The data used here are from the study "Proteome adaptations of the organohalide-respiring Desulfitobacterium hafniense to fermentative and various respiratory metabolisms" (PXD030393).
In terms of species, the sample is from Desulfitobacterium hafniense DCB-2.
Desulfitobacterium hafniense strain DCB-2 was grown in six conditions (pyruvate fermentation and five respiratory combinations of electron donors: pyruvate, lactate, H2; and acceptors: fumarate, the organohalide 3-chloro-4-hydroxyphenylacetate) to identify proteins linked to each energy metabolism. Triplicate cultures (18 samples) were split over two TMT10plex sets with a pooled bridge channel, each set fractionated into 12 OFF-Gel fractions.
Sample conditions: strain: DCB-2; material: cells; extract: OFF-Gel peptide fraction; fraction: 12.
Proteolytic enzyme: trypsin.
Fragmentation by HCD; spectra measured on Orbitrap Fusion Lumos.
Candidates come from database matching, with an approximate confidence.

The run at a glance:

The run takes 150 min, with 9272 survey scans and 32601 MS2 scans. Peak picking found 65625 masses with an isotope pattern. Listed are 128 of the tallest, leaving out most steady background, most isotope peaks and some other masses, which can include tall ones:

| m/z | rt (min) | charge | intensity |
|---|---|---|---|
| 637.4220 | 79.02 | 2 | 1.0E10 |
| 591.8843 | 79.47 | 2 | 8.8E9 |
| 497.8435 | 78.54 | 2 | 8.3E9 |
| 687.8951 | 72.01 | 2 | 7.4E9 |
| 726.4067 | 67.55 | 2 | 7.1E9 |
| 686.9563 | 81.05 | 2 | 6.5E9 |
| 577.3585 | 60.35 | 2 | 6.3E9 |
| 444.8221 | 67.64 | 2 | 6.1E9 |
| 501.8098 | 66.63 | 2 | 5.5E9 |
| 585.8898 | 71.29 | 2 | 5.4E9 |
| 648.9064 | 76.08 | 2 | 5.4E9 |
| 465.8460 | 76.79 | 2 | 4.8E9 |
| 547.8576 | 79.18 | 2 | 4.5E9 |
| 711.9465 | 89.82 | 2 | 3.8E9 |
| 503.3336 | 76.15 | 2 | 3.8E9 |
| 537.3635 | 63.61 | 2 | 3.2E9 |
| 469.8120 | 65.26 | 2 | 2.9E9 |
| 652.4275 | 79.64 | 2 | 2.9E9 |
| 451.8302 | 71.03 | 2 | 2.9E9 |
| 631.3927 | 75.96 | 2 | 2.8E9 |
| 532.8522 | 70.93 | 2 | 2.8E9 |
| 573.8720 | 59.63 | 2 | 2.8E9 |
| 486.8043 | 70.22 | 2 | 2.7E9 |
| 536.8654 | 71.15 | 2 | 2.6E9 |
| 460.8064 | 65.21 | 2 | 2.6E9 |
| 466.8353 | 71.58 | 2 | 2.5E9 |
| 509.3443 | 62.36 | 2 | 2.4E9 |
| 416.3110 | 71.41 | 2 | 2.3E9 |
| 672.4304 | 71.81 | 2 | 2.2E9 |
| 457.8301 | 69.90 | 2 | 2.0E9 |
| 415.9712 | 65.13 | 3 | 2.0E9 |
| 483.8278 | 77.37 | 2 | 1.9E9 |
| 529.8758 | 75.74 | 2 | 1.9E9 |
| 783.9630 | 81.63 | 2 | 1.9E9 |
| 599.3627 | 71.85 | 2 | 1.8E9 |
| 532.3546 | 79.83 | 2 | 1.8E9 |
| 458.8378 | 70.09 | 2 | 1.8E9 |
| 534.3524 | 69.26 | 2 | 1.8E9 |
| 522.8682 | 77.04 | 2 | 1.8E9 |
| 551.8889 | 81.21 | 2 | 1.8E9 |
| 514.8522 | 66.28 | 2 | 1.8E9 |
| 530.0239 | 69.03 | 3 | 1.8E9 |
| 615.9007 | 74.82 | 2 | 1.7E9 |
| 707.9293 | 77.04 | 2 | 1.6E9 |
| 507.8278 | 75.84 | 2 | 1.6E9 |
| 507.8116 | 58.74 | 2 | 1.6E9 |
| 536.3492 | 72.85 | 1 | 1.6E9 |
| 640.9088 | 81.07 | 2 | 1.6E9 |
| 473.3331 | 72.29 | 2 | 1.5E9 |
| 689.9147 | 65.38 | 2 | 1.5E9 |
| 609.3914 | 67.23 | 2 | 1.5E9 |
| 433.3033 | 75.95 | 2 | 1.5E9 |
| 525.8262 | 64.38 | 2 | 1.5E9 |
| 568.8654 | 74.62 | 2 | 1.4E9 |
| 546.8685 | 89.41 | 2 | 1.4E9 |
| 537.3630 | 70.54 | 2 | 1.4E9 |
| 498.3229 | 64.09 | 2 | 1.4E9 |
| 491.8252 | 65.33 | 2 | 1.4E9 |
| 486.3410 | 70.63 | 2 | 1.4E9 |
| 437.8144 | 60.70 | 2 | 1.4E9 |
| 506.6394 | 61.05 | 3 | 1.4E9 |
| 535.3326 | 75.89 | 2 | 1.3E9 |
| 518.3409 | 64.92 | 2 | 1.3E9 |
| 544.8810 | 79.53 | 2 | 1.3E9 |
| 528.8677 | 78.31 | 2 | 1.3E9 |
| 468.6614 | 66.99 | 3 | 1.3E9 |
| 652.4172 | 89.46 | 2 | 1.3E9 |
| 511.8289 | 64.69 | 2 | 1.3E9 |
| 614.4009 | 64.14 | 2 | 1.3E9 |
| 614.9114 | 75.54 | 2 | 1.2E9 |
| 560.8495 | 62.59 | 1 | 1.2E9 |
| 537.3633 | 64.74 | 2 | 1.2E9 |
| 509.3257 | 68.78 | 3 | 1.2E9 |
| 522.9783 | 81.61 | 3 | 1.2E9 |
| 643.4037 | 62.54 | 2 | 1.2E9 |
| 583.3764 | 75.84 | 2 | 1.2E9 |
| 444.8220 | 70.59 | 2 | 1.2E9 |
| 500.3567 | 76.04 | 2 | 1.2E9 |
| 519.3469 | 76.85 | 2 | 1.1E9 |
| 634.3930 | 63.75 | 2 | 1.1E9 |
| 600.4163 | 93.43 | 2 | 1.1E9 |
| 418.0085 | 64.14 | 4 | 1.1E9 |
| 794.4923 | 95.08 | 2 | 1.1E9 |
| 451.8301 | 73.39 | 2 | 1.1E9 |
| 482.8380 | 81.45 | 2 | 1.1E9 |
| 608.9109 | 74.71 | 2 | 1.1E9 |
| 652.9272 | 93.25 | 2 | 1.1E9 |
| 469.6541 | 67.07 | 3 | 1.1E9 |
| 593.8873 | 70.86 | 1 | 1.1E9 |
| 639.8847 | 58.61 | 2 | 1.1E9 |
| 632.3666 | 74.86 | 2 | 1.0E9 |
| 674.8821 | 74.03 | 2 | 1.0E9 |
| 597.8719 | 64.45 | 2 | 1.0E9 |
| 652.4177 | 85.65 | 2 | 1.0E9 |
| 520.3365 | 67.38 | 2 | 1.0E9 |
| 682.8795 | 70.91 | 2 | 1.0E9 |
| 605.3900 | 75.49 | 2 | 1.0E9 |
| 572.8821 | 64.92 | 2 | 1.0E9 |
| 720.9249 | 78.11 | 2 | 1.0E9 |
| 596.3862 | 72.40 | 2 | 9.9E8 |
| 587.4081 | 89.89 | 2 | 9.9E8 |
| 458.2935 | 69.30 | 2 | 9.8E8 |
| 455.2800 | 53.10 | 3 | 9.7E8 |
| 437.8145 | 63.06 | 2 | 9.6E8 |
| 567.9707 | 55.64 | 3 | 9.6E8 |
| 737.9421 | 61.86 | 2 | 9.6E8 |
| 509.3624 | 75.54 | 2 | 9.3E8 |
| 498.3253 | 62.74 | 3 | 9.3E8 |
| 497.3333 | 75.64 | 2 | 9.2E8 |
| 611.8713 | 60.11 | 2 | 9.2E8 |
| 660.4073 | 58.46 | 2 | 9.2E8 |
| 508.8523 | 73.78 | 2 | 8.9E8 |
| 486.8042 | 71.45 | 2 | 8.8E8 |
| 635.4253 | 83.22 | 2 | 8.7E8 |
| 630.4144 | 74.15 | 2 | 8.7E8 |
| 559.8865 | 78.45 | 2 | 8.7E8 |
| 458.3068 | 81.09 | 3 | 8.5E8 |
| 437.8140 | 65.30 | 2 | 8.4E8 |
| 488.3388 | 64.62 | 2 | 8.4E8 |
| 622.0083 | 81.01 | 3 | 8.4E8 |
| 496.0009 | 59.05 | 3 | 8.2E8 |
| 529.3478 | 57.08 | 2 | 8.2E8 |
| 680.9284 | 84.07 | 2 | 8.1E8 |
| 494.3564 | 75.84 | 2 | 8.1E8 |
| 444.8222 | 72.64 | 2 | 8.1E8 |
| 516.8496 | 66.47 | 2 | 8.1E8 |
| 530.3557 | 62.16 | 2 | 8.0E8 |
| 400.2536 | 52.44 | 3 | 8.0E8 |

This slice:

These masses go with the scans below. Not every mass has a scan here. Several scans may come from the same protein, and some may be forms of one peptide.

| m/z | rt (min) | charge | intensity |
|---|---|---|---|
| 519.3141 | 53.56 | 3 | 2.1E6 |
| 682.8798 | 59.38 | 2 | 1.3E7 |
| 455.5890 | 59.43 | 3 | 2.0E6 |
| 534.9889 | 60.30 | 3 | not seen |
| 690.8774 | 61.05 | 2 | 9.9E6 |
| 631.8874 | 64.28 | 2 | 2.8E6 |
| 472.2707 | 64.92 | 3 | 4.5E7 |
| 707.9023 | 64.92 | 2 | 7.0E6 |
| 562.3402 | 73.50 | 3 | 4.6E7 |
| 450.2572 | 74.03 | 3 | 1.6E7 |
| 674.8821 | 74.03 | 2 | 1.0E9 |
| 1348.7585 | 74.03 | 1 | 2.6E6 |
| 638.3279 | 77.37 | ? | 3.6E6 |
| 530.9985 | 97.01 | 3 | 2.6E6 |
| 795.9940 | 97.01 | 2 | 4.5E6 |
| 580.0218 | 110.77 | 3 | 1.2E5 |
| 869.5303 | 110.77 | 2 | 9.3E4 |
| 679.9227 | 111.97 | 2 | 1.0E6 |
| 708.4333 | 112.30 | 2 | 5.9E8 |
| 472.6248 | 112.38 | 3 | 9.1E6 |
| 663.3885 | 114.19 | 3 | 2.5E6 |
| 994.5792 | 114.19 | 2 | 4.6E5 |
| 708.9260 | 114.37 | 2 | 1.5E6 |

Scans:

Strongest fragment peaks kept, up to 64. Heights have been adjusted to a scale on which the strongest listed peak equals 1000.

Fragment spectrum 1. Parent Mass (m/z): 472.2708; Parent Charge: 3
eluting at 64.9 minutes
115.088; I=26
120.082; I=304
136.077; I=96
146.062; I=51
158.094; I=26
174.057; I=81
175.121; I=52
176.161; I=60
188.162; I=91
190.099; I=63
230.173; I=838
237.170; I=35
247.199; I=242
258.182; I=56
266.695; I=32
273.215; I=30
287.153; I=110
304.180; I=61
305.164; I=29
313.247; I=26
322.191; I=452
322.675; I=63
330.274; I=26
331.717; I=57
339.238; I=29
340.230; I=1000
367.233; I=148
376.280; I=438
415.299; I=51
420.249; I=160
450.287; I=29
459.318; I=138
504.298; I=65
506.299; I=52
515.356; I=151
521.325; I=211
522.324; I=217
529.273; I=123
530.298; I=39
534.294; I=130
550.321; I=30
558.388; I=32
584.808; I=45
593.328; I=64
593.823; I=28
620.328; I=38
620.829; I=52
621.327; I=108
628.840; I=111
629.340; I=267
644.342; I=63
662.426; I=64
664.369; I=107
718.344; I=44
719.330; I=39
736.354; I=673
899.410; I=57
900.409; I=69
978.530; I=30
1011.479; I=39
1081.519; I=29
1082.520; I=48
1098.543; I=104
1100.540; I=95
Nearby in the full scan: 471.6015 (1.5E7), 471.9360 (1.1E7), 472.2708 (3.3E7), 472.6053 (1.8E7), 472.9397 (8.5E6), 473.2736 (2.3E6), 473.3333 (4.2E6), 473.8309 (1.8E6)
Annotation:
| m/z | ion |
|---|---|
| 376.28 | y1 +K[TMT6plex] |
| 266.70 | y2++ +R |
| 340.23 | y3++ +F |
| 420.25 | b1 +[TMT6plex]-W[Trp->Kynurenin] |
| 534.29 | b2 +N |
| 621.33 | b3 +S |
| 736.35 | b4 +D |
| 515.36 | y2-NH3 |
| 258.18 | y2-NH3++ |
| 662.43 | y3-NH3 |
| 331.72 | y3-NH3++ |
| 978.53 | y6-NH3 |
| 718.34 | b4-H2O |
| 719.33 | b4-NH3 |
| 506.30 | a2 |
| 593.33 | a3 |
| 304.18 | int(FR) |
| 120.08 | imm. F |
| 230.17 | intact tag |
Candidates, best first: {"[TMT6plex]-W[Trp->Kynurenin]NSDFRK[TMT6plex]": "fairly high, 90%"}
From: 3-chloro-4-hydroxyphenylacetate reductive dehalogenase (cprA, P81594)

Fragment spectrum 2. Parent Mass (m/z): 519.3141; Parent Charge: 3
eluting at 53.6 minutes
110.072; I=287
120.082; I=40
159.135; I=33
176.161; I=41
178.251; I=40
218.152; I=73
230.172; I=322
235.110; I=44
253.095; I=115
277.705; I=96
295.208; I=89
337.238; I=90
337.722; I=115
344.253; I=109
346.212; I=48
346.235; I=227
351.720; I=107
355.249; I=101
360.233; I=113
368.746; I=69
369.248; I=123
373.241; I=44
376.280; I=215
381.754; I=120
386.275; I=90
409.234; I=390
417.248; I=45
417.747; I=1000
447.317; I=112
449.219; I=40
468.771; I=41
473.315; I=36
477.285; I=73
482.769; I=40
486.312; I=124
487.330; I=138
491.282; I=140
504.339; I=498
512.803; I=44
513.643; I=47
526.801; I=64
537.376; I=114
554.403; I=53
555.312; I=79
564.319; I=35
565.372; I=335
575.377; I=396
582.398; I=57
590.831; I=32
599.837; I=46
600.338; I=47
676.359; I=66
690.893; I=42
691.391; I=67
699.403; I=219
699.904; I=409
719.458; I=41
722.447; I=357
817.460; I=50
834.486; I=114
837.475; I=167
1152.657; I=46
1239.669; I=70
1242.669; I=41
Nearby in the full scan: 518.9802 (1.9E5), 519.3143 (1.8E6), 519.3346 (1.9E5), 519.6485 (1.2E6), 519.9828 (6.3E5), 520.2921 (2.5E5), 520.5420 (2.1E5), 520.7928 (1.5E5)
Annotation:
| m/z | ion |
|---|---|
| 376.28 | y1 +K[TMT6plex] |
| 447.32 | y2 +A |
| 504.34 | y3 +G |
| 575.38 | y4 +A |
| 722.45 | y5 +F |
| 837.48 | y6 +D |
| 386.28 | b1 +[TMT6plex]-R |
| 582.40 | b3 +PV |
| 719.46 | b4 +H |
| 360.23 | b4++ |
| 834.49 | b5 +D |
| 417.75 | b5++ |
| 491.28 | b6++ +F |
| 526.80 | b7++ +A |
| 555.31 | b8++ +G |
| 590.83 | b9++ +A |
| 1152.66 | y9-H2O |
| 565.37 | b3-NH3 |
| 351.72 | b4-NH3++ |
| 817.46 | b5-NH3 |
| 409.23 | b5-NH3++ |
| 482.77 | b6-NH3++ |
| 554.40 | a3 |
| 513.64 | p-NH3+++ |
| 253.10 | int(HD) |
| 449.22 | int(PVHD) |
| 110.07 | imm. H |
| 120.08 | imm. F |
| 230.17 | intact tag |
Candidates, best first: {"[TMT6plex]-RPVHDFAGAK[TMT6plex]": "high, 99%"}
From: 3-chloro-4-hydroxyphenylacetate reductive dehalogenase (cprA, P81594)

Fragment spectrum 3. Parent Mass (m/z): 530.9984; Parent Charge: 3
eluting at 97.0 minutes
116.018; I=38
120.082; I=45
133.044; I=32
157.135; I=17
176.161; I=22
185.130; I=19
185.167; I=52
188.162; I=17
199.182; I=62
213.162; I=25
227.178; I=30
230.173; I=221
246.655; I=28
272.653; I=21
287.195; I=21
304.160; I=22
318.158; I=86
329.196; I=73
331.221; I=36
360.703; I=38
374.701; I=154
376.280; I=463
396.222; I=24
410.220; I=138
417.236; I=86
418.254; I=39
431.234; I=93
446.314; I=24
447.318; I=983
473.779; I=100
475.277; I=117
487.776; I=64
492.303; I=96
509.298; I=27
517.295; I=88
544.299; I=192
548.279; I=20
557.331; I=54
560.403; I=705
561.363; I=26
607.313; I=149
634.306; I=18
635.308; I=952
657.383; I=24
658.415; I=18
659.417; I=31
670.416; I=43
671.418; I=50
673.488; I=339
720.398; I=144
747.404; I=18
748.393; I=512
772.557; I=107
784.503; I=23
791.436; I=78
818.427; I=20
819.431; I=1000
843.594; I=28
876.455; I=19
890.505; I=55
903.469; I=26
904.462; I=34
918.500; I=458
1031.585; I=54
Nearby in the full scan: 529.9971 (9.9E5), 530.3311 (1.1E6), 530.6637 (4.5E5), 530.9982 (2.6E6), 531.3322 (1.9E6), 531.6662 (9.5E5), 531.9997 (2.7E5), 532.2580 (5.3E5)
Annotation:
| m/z | ion |
|---|---|
| 376.28 | y1 +K[TMT6plex] |
| 447.32 | y2 +A |
| 560.40 | y3 +L |
| 673.49 | y4 +I |
| 772.56 | y5 +V |
| 843.59 | y6 +A |
| 331.22 | b1 +[TMT6plex]-T |
| 418.25 | b2 +S |
| 475.28 | b3 +G |
| 635.31 | b4 +C[Carbamidomethyl] |
| 748.39 | b5 +I |
| 819.43 | b6 +A |
| 918.50 | b7 +V |
| 1031.59 | b8 +I |
| 607.31 | a4 |
| 720.40 | a5 |
| 791.44 | a6 |
| 890.51 | a7 |
| 157.14 | int(IA-CO) |
| 185.13 | int(IA) |
| 185.17 | int(VI-CO) |
| 199.18 | int(IL-CO) |
| 213.16 | int(VI) |
| 227.18 | int(IL) |
| 133.04 | imm. C(cam) |
| 230.17 | intact tag |
Candidates, best first: {"[TMT6plex]-TSGC[Carbamidomethyl]IAVILAK[TMT6plex]": "high, 99%"}
From: 3-chloro-4-hydroxyphenylacetate reductive dehalogenase (cprA, P81594)

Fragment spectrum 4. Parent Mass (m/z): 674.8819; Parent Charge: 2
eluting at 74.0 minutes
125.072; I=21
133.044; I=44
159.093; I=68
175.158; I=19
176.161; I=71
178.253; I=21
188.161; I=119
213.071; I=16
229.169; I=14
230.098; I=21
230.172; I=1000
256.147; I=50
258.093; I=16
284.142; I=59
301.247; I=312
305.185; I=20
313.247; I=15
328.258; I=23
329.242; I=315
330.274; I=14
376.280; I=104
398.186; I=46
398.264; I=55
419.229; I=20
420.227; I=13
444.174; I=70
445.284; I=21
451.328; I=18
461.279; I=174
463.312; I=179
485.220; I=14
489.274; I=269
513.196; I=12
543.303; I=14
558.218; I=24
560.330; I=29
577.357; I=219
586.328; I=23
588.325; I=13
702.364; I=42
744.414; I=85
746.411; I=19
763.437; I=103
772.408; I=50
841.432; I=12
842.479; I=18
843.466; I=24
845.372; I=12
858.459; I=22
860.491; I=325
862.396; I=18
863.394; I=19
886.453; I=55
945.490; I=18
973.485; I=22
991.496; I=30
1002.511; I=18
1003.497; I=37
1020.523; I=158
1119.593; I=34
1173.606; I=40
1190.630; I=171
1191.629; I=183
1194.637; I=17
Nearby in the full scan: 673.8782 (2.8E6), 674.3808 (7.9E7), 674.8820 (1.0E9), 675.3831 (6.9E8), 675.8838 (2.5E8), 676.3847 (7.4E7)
Annotation:
| m/z | ion |
|---|---|
| 376.28 | y1 +K[TMT6plex] |
| 463.31 | y2 +S |
| 577.36 | y3 +N |
| 763.44 | y4 +W |
| 860.49 | y5 +P |
| 1020.52 | y6 +C[Carbamidomethyl] |
| 329.24 | b1 +[TMT6plex]-V |
| 489.27 | b2 +C[Carbamidomethyl] |
| 586.33 | b3 +P |
| 772.41 | b4 +W |
| 886.45 | b5 +N |
| 973.49 | b6 +S |
| 560.33 | y3-NH3 |
| 746.41 | y4-NH3 |
| 842.48 | y5-H2O |
| 843.47 | y5-NH3 |
| 1002.51 | y6-H2O |
| 1003.50 | y6-NH3 |
| 301.25 | a1 |
| 461.28 | a2 |
| 744.41 | a4 |
| 858.46 | a5 |
| 945.49 | a6 |
| 230.10 | int(C[Carbamidomethyl]P-CO) |
| 256.15 | int(PW-CO) |
| 258.09 | int(C[Carbamidomethyl]P) |
| 284.14 | int(PW) |
| 398.19 | int(PWN) |
| 444.17 | int(C[Carbamidomethyl]PW) |
| 485.22 | int(PWNS) |
| 558.22 | int(C[Carbamidomethyl]PWN) |
| 133.04 | imm. C(cam) |
| 159.09 | imm. W |
| 230.17 | intact tag |
Candidates, best first: {"[TMT6plex]-VC[Carbamidomethyl]PWNSK[TMT6plex]": "high, 99%"}
From: 3-chloro-4-hydroxyphenylacetate reductive dehalogenase (cprA, P81594)

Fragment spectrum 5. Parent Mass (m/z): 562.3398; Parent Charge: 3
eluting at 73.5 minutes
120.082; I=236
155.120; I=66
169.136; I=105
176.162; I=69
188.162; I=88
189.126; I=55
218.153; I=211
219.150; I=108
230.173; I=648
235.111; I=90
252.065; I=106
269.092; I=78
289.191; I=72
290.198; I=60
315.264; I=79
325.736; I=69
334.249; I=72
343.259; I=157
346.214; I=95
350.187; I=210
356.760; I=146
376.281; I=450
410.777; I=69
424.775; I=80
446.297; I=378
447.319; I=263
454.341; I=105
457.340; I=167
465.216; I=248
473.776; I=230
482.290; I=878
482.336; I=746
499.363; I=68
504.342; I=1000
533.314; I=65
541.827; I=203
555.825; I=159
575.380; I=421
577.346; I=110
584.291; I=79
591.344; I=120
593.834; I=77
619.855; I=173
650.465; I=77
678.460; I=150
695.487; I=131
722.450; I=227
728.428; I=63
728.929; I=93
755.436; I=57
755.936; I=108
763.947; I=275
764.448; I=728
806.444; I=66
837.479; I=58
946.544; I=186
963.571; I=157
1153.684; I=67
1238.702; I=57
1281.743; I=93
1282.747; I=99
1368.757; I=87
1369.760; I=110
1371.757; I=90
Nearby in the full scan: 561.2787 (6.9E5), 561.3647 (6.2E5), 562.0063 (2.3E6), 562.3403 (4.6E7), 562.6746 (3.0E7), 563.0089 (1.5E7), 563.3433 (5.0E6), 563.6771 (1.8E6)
Compared with scan 2, the neutral mass is about 129.08 Da heavier. Shared peaks include scan 2's y1, y2, y3, y4, y5 and y6. Shifted by that mass, divided by the ion's charge: scan 2's b4++ to 424.78 (b5++ here), b5 to 963.57 (b6 here), b5++ to 482.29 (b6++ here), b6++ to 555.83 (b7++ here), b7++ to 591.34 (b8++ here).
Annotation:
| m/z | ion |
|---|---|
| 376.28 | y1 +K[TMT6plex] |
| 447.32 | y2 +A |
| 504.34 | y3 +G |
| 575.38 | y4 +A |
| 722.45 | y5 +F |
| 837.48 | y6 +D |
| 593.83 | y9++ +PVH[Oxidation] |
| 343.26 | b1 +[TMT6plex]-L |
| 499.36 | b2 +R |
| 695.49 | b4 +PV |
| 424.78 | b5++ +H[Oxidation] |
| 963.57 | b6 +D |
| 482.29 | b6++ |
| 555.83 | b7++ +F |
| 591.34 | b8++ +A |
| 1238.70 | b9 +G |
| 619.86 | b9++ |
| 482.34 | b2-NH3 |
| 290.20 | b3-NH3++ |
| 678.46 | b4-NH3 |
| 946.54 | b6-NH3 |
| 473.78 | b6-NH3++ |
| 315.26 | a1 |
| 269.09 | int(H[Oxidation]D) |
| 350.19 | int(PVH[Oxidation]) |
| 465.22 | int(PVH[Oxidation]D) |
| 120.08 | imm. F |
| 230.17 | intact tag |
Candidates, best first: {"[TMT6plex]-LRPVH[Oxidation]DFAGAK[TMT6plex]": "fairly high, 90%"}
From: 3-chloro-4-hydroxyphenylacetate reductive dehalogenase (cprA, P81594)

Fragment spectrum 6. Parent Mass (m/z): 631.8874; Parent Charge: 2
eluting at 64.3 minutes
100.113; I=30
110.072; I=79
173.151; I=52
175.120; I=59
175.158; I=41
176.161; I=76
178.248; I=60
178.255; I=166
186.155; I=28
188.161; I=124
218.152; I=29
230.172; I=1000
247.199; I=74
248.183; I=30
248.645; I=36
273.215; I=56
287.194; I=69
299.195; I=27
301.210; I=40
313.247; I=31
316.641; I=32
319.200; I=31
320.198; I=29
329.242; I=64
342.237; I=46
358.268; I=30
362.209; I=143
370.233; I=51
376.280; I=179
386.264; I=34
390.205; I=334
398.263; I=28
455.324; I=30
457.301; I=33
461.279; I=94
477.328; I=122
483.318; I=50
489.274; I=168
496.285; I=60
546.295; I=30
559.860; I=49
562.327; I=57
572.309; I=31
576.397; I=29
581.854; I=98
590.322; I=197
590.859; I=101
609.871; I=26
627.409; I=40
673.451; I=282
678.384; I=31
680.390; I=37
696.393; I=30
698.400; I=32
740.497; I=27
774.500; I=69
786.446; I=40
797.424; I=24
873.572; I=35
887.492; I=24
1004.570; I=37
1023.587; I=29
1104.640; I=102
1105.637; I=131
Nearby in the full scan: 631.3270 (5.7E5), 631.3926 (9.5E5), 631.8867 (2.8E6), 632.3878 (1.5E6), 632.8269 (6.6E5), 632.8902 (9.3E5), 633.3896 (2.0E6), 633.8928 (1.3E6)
Annotation:
| m/z | ion |
|---|---|
| 376.28 | y1 +K[TMT6plex] |
| 477.33 | y2 +T |
| 576.40 | y3 +V |
| 673.45 | y4 +P |
| 774.50 | y5 +T |
| 873.57 | y6 +V |
| 390.21 | b1 +[TMT6plex]-C[Carbamidomethyl] |
| 489.27 | b2 +V |
| 590.32 | b3 +T |
| 786.45 | b5 +PV |
| 887.49 | b6 +T |
| 358.27 | y1-H2O |
| 572.31 | b3-H2O |
| 362.21 | a1 |
| 461.28 | a2 |
| 562.33 | a3 |
| 230.17 | intact tag |
Candidates, best first: {"[TMT6plex]-C[Carbamidomethyl]VTPVTK[TMT6plex]": "high, 99%"}
From: 3-chloro-4-hydroxyphenylacetate reductive dehalogenase (cprA, P81594)

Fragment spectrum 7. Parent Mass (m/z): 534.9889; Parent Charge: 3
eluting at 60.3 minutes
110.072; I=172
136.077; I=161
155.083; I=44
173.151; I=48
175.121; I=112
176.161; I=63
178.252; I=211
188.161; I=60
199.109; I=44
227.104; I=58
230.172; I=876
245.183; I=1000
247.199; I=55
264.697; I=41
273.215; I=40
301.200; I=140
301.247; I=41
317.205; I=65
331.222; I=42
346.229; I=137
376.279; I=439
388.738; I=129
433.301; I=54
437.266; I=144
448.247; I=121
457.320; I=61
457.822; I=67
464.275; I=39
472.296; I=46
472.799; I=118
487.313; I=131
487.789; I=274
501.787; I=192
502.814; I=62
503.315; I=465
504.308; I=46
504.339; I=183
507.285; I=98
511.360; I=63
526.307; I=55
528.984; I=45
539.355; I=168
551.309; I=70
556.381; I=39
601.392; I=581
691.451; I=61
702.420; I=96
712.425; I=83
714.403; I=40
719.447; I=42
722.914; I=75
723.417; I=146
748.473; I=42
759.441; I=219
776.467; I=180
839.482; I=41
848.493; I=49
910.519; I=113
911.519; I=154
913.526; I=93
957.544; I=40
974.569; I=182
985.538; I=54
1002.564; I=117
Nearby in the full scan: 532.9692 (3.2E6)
Annotation:
| m/z | ion |
|---|---|
| 376.28 | y1 +K[TMT6plex] |
| 504.34 | y2 +Q |
| 601.39 | y3 +P |
| 301.20 | y3++ |
| 556.38 | b3 +[TMT6plex]-RGL |
| 719.45 | b4 +Y |
| 776.47 | b5 +G |
| 388.74 | b5++ |
| 437.27 | b6++ +P |
| 1002.56 | b7 +E |
| 501.79 | b7++ |
| 487.31 | y2-NH3 |
| 712.43 | y4-H2O |
| 539.36 | b3-NH3 |
| 702.42 | b4-NH3 |
| 759.44 | b5-NH3 |
| 985.54 | b7-NH3 |
| 691.45 | a4 |
| 748.47 | a5 |
| 974.57 | a7 |
| 528.98 | p-H2O+++ |
| 136.08 | imm. Y |
| 230.17 | intact tag |
Candidates, best first: {"[TMT6plex]-RGLYGPEPQK[TMT6plex]": "high, 99%"}
From: 3-chloro-4-hydroxyphenylacetate reductive dehalogenase (cprA, P81594)

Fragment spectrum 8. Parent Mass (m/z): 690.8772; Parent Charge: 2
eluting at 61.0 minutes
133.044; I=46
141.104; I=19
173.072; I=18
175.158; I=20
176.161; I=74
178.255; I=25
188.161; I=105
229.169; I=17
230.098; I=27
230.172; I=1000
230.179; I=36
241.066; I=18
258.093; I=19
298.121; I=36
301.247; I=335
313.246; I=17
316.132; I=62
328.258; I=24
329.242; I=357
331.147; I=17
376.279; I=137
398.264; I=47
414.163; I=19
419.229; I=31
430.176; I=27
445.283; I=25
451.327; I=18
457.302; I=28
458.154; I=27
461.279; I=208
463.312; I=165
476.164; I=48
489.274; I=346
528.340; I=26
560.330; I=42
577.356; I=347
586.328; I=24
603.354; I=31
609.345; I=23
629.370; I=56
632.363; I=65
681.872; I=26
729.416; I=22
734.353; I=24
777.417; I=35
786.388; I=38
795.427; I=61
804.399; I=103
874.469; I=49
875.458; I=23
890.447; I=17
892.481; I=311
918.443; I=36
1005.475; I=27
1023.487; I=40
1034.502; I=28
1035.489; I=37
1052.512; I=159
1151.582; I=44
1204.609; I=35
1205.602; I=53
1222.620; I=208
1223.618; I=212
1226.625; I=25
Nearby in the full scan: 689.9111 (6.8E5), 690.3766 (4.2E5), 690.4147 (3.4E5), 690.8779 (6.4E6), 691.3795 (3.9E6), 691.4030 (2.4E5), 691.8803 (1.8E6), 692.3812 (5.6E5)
Against scan 4, this peptide measures about 31.99 Da heavier. The peaks in common include that scan's b1, b2, b3, y1, y2 and y3. Shifted by that mass: scan 4's b4 to 804.40, b5 to 918.44, b6 to 1005.48, y4 to 795.43, y5 to 892.48.
Annotation:
| m/z | ion |
|---|---|
| 376.28 | y1 +K[TMT6plex] |
| 463.31 | y2 +S |
| 577.36 | y3 +N |
| 795.43 | y4 +W[Dioxidation] |
| 892.48 | y5 +P |
| 1052.51 | y6 +C[Carbamidomethyl] |
| 329.24 | b1 +[TMT6plex]-V |
| 489.27 | b2 +C[Carbamidomethyl] |
| 586.33 | b3 +P |
| 804.40 | b4 +W[Dioxidation] |
| 918.44 | b5 +N |
| 1005.48 | b6 +S |
| 560.33 | y3-NH3 |
| 777.42 | y4-H2O |
| 874.47 | y5-H2O |
| 875.46 | y5-NH3 |
| 1034.50 | y6-H2O |
| 1035.49 | y6-NH3 |
| 786.39 | b4-H2O |
| 301.25 | a1 |
| 461.28 | a2 |
| 890.45 | a5 |
| 681.87 | p-H2O++ |
| 230.10 | int(C[Carbamidomethyl]P-CO) |
| 258.09 | int(C[Carbamidomethyl]P) |
| 316.13 | int(PW[Dioxidation]) |
| 430.18 | int(PW[Dioxidation]N) |
| 476.16 | int(C[Carbamidomethyl]PW[Dioxidation]) |
| 133.04 | imm. C(cam) |
| 230.17 | intact tag |
Candidates, best first: {"[TMT6plex]-VC[Carbamidomethyl]PW[Dioxidation]NSK[TMT6plex]": "fairly high, 90%"}
From: 3-chloro-4-hydroxyphenylacetate reductive dehalogenase (cprA, P81594)

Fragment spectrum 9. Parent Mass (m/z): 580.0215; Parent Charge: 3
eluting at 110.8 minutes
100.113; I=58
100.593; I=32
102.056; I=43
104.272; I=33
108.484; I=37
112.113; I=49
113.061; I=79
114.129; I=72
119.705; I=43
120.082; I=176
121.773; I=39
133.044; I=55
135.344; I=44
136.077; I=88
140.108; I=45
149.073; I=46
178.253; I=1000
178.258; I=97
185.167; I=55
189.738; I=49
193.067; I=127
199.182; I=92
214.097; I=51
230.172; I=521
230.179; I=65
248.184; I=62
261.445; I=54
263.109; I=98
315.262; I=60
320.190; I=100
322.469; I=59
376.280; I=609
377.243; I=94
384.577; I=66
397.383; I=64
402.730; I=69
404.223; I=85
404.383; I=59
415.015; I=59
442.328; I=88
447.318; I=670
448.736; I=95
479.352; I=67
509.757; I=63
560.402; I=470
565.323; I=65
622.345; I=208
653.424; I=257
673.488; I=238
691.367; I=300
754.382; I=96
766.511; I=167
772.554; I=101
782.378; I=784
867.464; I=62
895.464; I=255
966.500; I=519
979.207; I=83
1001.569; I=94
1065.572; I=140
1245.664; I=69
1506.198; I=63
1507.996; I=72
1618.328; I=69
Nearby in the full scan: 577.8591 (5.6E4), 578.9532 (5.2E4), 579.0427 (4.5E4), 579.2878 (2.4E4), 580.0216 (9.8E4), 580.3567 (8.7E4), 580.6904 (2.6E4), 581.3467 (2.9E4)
Against scan 3, the neutral mass is about 147.07 Da heavier. The peaks in common include that scan's y1, y2, y3, y4 and y5. Moved by the same mass: that scan's b2 to 565.32 (b3 here), b3 to 622.35 (b4 here), b4 to 782.38 (b5 here), b5 to 895.46 (b6 here), b6 to 966.50 (b7 here).
Annotation:
| m/z | ion |
|---|---|
| 376.28 | y1 +K[TMT6plex] |
| 447.32 | y2 +A |
| 560.40 | y3 +L |
| 673.49 | y4 +I |
| 772.55 | y5 +V |
| 377.24 | b1 +[TMT6plex]-F |
| 565.32 | b3 +TS |
| 622.35 | b4 +G |
| 782.38 | b5 +C[Carbamidomethyl] |
| 895.46 | b6 +I |
| 966.50 | b7 +A |
| 1065.57 | b8 +V |
| 754.38 | a5 |
| 867.46 | a6 |
| 120.08 | imm. F |
| 133.04 | imm. C(cam) |
| 230.17 | intact tag |
Candidates, best first: {"[TMT6plex]-FTSGC[Carbamidomethyl]IAVILAK[TMT6plex]": "high, 99%"}
From: 3-chloro-4-hydroxyphenylacetate reductive dehalogenase (cprA, P81594)

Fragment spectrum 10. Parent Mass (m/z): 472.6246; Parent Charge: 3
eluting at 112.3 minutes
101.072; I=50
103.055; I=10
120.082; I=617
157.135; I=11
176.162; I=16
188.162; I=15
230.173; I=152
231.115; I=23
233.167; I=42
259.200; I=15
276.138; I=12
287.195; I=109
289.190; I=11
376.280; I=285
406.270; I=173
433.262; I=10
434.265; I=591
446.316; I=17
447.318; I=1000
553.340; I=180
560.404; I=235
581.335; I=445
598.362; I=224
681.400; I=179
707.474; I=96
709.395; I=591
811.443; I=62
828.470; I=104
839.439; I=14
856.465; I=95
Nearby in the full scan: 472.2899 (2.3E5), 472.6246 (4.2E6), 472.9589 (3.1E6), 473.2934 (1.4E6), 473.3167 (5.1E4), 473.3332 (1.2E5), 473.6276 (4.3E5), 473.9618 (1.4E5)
Annotation:
| m/z | ion |
|---|---|
| 376.28 | y1 +K[TMT6plex] |
| 447.32 | y2 +A |
| 560.40 | y3 +I |
| 707.47 | y4 +F |
| 287.20 | b1 +[TMT6plex]-G |
| 434.27 | b2 +F |
| 581.34 | b3 +F |
| 709.40 | b4 +Q |
| 856.47 | b5 +F |
| 839.44 | b5-NH3 |
| 259.20 | a1 |
| 406.27 | a2 |
| 553.34 | a3 |
| 681.40 | a4 |
| 828.47 | a5 |
| 276.14 | int(FQ) |
| 101.07 | imm. Q |
| 120.08 | imm. F |
| 230.17 | intact tag |
Candidates, best first: {"[TMT6plex]-GFFQFIAK[TMT6plex]": "high, 99%"}
From: 3-chloro-4-hydroxyphenylacetate reductive dehalogenase (cprA, P81594)

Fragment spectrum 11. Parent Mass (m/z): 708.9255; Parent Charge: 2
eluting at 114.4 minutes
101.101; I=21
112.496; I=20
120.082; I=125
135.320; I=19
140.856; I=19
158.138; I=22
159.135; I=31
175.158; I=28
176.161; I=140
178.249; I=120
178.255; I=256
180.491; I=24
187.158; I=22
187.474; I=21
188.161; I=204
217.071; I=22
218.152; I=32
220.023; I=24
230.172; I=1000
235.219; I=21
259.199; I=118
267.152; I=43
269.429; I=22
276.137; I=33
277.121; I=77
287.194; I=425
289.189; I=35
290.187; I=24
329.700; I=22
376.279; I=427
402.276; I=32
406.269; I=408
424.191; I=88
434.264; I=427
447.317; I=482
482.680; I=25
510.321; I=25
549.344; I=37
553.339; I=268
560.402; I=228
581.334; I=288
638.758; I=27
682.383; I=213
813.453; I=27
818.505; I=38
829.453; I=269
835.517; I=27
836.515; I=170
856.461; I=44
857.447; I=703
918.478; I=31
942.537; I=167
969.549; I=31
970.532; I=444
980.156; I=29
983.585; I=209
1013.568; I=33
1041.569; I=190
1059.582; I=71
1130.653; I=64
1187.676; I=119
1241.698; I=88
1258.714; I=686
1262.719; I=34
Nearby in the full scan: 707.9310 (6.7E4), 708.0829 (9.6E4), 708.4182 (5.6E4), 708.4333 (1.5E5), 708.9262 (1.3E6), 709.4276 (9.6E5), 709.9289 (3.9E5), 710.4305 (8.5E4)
Compared with scan 10, the neutral mass is about 0.98 Da heavier. Recurring here: scan 10's b1, b2, b3, y1, y2 and y3. Moved by the same mass: that scan's b5 to 857.45.
Annotation:
| m/z | ion |
|---|---|
| 376.28 | y1 +K[TMT6plex] |
| 447.32 | y2 +A |
| 560.40 | y3 +I |
| 836.52 | y5 +Q[Deamidated]F |
| 983.59 | y6 +F |
| 1130.65 | y7 +F |
| 287.19 | b1 +[TMT6plex]-G |
| 434.26 | b2 +F |
| 581.33 | b3 +F |
| 857.45 | b5 +Q[Deamidated]F |
| 970.53 | b6 +I |
| 1041.57 | b7 +A |
| 259.20 | a1 |
| 406.27 | a2 |
| 553.34 | a3 |
| 829.45 | a5 |
| 942.54 | a6 |
| 1013.57 | a7 |
| 277.12 | int(FQ[Deamidated]) |
| 424.19 | int(FFQ[Deamidated]) |
| 120.08 | imm. F |
| 230.17 | intact tag |
Candidates, best first: {"[TMT6plex]-GFFQ[Deamidated]FIAK[TMT6plex]": "high, 98%"}
From: 3-chloro-4-hydroxyphenylacetate reductive dehalogenase (cprA, P81594)

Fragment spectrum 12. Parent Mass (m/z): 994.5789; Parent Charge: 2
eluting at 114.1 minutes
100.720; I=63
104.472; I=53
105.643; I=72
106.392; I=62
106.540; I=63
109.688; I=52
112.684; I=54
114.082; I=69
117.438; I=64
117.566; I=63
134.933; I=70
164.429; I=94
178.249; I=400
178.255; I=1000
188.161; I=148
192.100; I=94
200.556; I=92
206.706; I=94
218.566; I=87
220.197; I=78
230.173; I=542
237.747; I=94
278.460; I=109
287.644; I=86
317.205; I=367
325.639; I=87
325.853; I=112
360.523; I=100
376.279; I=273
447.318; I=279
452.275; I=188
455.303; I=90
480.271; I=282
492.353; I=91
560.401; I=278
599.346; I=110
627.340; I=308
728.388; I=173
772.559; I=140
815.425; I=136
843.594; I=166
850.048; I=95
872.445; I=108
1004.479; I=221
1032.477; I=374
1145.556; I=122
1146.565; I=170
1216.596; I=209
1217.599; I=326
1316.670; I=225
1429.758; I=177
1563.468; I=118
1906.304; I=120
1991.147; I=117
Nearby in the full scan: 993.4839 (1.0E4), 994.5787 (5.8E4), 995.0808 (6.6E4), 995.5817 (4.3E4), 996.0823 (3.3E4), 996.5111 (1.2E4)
Against scan 9, the neutral mass is about 250.10 Da heavier. The peaks in common include that scan's y1, y2, y3 and y5. Moved by the same mass: that scan's b1 to 627.34 (b3 here), b3 to 815.43 (b5 here), b4 to 872.45 (b6 here), b5 to 1032.48 (b7 here), b6 to 1145.56 (b8 here).
Annotation:
| m/z | ion |
|---|---|
| 376.28 | y1 +K[TMT6plex] |
| 447.32 | y2 +A |
| 560.40 | y3 +L |
| 772.56 | y5 +VI |
| 843.59 | y6 +A |
| 317.21 | b1 +[TMT6plex]-S |
| 480.27 | b2 +Y |
| 627.34 | b3 +F |
| 728.39 | b4 +T |
| 815.43 | b5 +S |
| 872.45 | b6 +G |
| 1032.48 | b7 +C[Carbamidomethyl] |
| 1145.56 | b8 +I |
| 1216.60 | b9 +A |
| 452.28 | a2 |
| 599.35 | a3 |
| 1004.48 | a7 |
| 230.17 | intact tag |
| 1146.57 | b8 M+1 |
Candidates, best first: {"[TMT6plex]-SYFTSGC[Carbamidomethyl]IAVILAK[TMT6plex]": "high, 99%"}
From: 3-chloro-4-hydroxyphenylacetate reductive dehalogenase (cprA, P81594)

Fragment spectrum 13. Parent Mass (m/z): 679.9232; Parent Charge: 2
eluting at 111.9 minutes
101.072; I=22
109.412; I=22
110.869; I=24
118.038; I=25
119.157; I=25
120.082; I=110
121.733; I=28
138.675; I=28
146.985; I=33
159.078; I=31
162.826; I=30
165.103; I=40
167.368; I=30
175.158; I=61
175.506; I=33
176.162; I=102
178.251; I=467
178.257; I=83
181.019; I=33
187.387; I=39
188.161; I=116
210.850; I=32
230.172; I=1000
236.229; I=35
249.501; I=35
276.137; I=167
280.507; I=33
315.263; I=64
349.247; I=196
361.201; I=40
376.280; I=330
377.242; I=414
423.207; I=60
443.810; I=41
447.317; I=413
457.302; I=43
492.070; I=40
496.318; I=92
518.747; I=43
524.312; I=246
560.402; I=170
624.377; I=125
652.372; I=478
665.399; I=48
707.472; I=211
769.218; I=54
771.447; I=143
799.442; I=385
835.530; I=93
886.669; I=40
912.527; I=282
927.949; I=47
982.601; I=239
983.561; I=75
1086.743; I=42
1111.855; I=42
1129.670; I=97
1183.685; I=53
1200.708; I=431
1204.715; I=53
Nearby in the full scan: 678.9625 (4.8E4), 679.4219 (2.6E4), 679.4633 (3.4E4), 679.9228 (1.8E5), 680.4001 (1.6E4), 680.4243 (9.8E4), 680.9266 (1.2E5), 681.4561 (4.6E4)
Compared with scan 10, this peptide measures about 57.02 Da lighter. Shared peaks include scan 10's y1, y2, y3 and y4. Moved by the same mass: scan 10's b2 to 377.24 (b1 here), b3 to 524.31 (b2 here), b4 to 652.37 (b3 here), b5 to 799.44 (b4 here).
Annotation:
| m/z | ion |
|---|---|
| 376.28 | y1 +K[TMT6plex] |
| 447.32 | y2 +A |
| 560.40 | y3 +I |
| 707.47 | y4 +F |
| 835.53 | y5 +Q |
| 982.60 | y6 +F |
| 377.24 | b1 +[TMT6plex]-F |
| 524.31 | b2 +F |
| 652.37 | b3 +Q |
| 799.44 | b4 +F |
| 912.53 | b5 +I |
| 983.56 | b6 +A |
| 349.25 | a1 |
| 496.32 | a2 |
| 624.38 | a3 |
| 771.45 | a4 |
| 276.14 | int(FQ) |
| 423.21 | int(FQF) |
| 101.07 | imm. Q |
| 120.08 | imm. F |
| 230.17 | intact tag |
Candidates, best first: {"[TMT6plex]-FFQFIAK[TMT6plex]": "high, 99%"}
From: 3-chloro-4-hydroxyphenylacetate reductive dehalogenase (cprA, P81594)

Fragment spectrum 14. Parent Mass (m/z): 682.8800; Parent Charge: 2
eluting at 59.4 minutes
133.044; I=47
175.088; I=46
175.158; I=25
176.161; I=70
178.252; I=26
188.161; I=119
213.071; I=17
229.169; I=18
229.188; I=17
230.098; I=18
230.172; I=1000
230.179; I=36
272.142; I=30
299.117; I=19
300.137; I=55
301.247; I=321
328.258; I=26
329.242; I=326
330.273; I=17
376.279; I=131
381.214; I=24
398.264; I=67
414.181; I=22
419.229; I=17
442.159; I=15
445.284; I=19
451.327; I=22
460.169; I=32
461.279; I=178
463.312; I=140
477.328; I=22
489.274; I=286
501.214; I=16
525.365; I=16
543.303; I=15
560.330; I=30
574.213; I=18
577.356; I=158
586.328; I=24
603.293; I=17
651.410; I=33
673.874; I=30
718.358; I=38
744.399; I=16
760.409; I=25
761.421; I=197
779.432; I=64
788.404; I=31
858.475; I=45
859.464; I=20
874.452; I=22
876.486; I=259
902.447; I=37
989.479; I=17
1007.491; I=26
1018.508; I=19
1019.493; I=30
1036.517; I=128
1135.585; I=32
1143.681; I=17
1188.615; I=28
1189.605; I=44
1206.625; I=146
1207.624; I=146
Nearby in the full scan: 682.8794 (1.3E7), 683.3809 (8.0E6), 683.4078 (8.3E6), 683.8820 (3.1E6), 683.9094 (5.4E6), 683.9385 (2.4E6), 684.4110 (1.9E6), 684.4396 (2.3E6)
Compared with scan 4, this peptide measures about 16.00 Da heavier. Shared peaks include scan 4's b1, b2, b3, y1, y2 and y3. Shifted by that mass: scan 4's b4 to 788.40, b5 to 902.45, b6 to 989.48, y4 to 779.43, y5 to 876.49.
Annotation:
| m/z | ion |
|---|---|
| 376.28 | y1 +K[TMT6plex] |
| 463.31 | y2 +S |
| 577.36 | y3 +N |
| 779.43 | y4 +W[Oxidation] |
| 876.49 | y5 +P |
| 1036.52 | y6 +C[Carbamidomethyl] |
| 329.24 | b1 +[TMT6plex]-V |
| 489.27 | b2 +C[Carbamidomethyl] |
| 586.33 | b3 +P |
| 788.40 | b4 +W[Oxidation] |
| 902.45 | b5 +N |
| 989.48 | b6 +S |
| 560.33 | y3-NH3 |
| 761.42 | y4-H2O |
| 381.21 | y4-H2O++ |
| 858.48 | y5-H2O |
| 859.46 | y5-NH3 |
| 1018.51 | y6-H2O |
| 1019.49 | y6-NH3 |
| 301.25 | a1 |
| 461.28 | a2 |
| 760.41 | a4 |
| 874.45 | a5 |
| 673.87 | p-H2O++ |
| 272.14 | int(PW[Oxidation]-CO) |
| 300.14 | int(PW[Oxidation]) |
| 414.18 | int(PW[Oxidation]N) |
| 460.17 | int(C[Carbamidomethyl]PW[Oxidation]) |
| 501.21 | int(PW[Oxidation]NS) |
| 574.21 | int(C[Carbamidomethyl]PW[Oxidation]N) |
| 133.04 | imm. C(cam) |
| 230.17 | intact tag |
Candidates, best first: {"[TMT6plex]-VC[Carbamidomethyl]PW[Oxidation]NSK[TMT6plex]": "fairly high, 90%"}
From: 3-chloro-4-hydroxyphenylacetate reductive dehalogenase (cprA, P81594)

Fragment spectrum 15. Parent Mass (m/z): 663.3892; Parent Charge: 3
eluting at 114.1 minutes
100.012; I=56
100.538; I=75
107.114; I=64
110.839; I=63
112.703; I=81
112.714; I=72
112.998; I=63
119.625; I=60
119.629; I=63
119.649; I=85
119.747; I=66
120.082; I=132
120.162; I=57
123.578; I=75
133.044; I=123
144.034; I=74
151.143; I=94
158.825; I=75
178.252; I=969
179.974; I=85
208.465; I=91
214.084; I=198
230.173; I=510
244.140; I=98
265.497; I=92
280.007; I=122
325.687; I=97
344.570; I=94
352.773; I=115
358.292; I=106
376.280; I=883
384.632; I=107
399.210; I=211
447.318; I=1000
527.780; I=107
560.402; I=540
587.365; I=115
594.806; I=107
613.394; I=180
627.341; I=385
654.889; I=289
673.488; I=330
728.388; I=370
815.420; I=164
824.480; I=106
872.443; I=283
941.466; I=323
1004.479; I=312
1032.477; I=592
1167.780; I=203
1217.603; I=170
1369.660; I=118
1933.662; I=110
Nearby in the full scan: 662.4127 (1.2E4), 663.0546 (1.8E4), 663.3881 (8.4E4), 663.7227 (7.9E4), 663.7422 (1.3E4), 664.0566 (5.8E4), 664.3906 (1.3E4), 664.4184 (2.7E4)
Same neutral mass as scan 12, at another charge and at about the same time. Shared peaks include scan 12's b3, b4, b5, b6, b7, y1, y2 and y3.
Annotation:
| m/z | ion |
|---|---|
| 376.28 | y1 +K[TMT6plex] |
| 447.32 | y2 +A |
| 560.40 | y3 +L |
| 673.49 | y4 +I |
| 627.34 | b3 +[TMT6plex]-SYF |
| 728.39 | b4 +T |
| 815.42 | b5 +S |
| 872.44 | b6 +G |
| 1032.48 | b7 +C[Carbamidomethyl] |
| 1004.48 | a7 |
| 120.08 | imm. F |
| 133.04 | imm. C(cam) |
| 230.17 | intact tag |
Candidates, best first: {"[TMT6plex]-SYFTSGC[Carbamidomethyl]IAVILAK[TMT6plex]": "high, 99%"}
From: 3-chloro-4-hydroxyphenylacetate reductive dehalogenase (cprA, P81594)

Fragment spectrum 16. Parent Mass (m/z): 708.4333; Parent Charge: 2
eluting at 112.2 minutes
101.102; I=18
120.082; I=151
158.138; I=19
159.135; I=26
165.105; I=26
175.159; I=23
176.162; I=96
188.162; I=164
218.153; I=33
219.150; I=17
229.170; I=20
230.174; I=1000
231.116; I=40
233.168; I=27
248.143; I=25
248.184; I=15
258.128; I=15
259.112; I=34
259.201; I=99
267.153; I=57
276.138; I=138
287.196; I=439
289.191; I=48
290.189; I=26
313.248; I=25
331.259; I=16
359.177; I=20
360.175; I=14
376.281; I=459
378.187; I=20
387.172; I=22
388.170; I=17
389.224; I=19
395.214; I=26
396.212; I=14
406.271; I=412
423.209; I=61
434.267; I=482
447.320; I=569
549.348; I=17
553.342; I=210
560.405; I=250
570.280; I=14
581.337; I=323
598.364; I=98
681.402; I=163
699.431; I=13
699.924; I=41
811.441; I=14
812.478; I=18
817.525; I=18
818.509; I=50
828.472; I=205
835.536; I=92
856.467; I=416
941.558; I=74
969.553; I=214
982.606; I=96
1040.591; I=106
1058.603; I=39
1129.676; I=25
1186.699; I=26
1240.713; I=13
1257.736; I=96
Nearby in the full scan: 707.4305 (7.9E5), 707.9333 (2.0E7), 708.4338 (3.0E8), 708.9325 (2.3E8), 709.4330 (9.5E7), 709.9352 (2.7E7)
Same neutral mass as scan 10, in a different charge state and at about the same time. The peaks in common include that scan's b1, b2, b3, b5, y1, y2 and y3.
Annotation:
| m/z | ion |
|---|---|
| 376.28 | y1 +K[TMT6plex] |
| 447.32 | y2 +A |
| 560.41 | y3 +I |
| 835.54 | y5 +QF |
| 982.61 | y6 +F |
| 1129.68 | y7 +F |
| 287.20 | b1 +[TMT6plex]-G |
| 434.27 | b2 +F |
| 581.34 | b3 +F |
| 856.47 | b5 +QF |
| 969.55 | b6 +I |
| 1040.59 | b7 +A |
| 818.51 | y5-NH3 |
| 259.20 | a1 |
| 406.27 | a2 |
| 553.34 | a3 |
| 828.47 | a5 |
| 941.56 | a6 |
| 699.43 | p-H2O++ |
| 699.92 | p-NH3++ |
| 248.14 | int(FQ-CO) |
| 276.14 | int(FQ) |
| 389.22 | int(QFI) |
| 423.21 | int(FFQ) |
| 570.28 | int(FFQF) |
| 120.08 | imm. F |
| 230.17 | intact tag |
Candidates, best first: {"[TMT6plex]-GFFQFIAK[TMT6plex]": "high, 99%"}
From: 3-chloro-4-hydroxyphenylacetate reductive dehalogenase (cprA, P81594)

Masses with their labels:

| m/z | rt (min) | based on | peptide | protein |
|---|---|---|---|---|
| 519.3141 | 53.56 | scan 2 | [TMT6plex]-RPVHDFAGAK[TMT6plex] | cprA |
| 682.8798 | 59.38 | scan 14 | [TMT6plex]-VC[Carbamidomethyl]PW[Oxidation]NSK[TMT6plex] | cprA |
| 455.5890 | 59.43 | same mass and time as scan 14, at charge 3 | [TMT6plex]-VC[Carbamidomethyl]PW[Oxidation]NSK[TMT6plex] | cprA |
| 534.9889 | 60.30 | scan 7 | [TMT6plex]-RGLYGPEPQK[TMT6plex] | cprA |
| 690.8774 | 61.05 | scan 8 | [TMT6plex]-VC[Carbamidomethyl]PW[Dioxidation]NSK[TMT6plex] | cprA |
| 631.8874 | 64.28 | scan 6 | [TMT6plex]-C[Carbamidomethyl]VTPVTK[TMT6plex] | cprA |
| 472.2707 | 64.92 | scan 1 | [TMT6plex]-W[Trp->Kynurenin]NSDFRK[TMT6plex] | cprA |
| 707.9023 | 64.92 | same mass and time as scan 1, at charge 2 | [TMT6plex]-W[Trp->Kynurenin]NSDFRK[TMT6plex] | cprA |
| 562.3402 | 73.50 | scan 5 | [TMT6plex]-LRPVH[Oxidation]DFAGAK[TMT6plex] | cprA |
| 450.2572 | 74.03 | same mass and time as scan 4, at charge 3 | [TMT6plex]-VC[Carbamidomethyl]PWNSK[TMT6plex] | cprA |
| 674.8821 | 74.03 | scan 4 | [TMT6plex]-VC[Carbamidomethyl]PWNSK[TMT6plex] | cprA |
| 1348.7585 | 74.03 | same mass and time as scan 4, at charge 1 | [TMT6plex]-VC[Carbamidomethyl]PWNSK[TMT6plex] | cprA |
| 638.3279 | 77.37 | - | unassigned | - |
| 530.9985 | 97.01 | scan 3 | [TMT6plex]-TSGC[Carbamidomethyl]IAVILAK[TMT6plex] | cprA |
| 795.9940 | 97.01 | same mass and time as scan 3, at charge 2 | [TMT6plex]-TSGC[Carbamidomethyl]IAVILAK[TMT6plex] | cprA |
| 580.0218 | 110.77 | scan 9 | [TMT6plex]-FTSGC[Carbamidomethyl]IAVILAK[TMT6plex] | cprA |
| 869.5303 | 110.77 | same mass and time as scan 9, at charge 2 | [TMT6plex]-FTSGC[Carbamidomethyl]IAVILAK[TMT6plex] | cprA |
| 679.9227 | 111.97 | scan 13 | [TMT6plex]-FFQFIAK[TMT6plex] | cprA |
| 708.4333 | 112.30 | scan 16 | [TMT6plex]-GFFQFIAK[TMT6plex] | cprA |
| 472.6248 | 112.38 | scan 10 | [TMT6plex]-GFFQFIAK[TMT6plex] | cprA |
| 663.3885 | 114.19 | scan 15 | [TMT6plex]-SYFTSGC[Carbamidomethyl]IAVILAK[TMT6plex] | cprA |
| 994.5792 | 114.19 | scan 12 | [TMT6plex]-SYFTSGC[Carbamidomethyl]IAVILAK[TMT6plex] | cprA |
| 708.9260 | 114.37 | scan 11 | [TMT6plex]-GFFQ[Deamidated]FIAK[TMT6plex] | cprA |

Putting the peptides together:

- Scans 1, 2, 3, 4, 5, 6, 7, 8, 9, 10, 11, 12, 13, 14, 15 and 16: 11 peptides of 3-chloro-4-hydroxyphenylacetate reductive dehalogenase (cprA, P81594). These scans cover residues 59-69, 104-121, 203-209, 243-256, 360-366 and 386-392 of its 445 residues.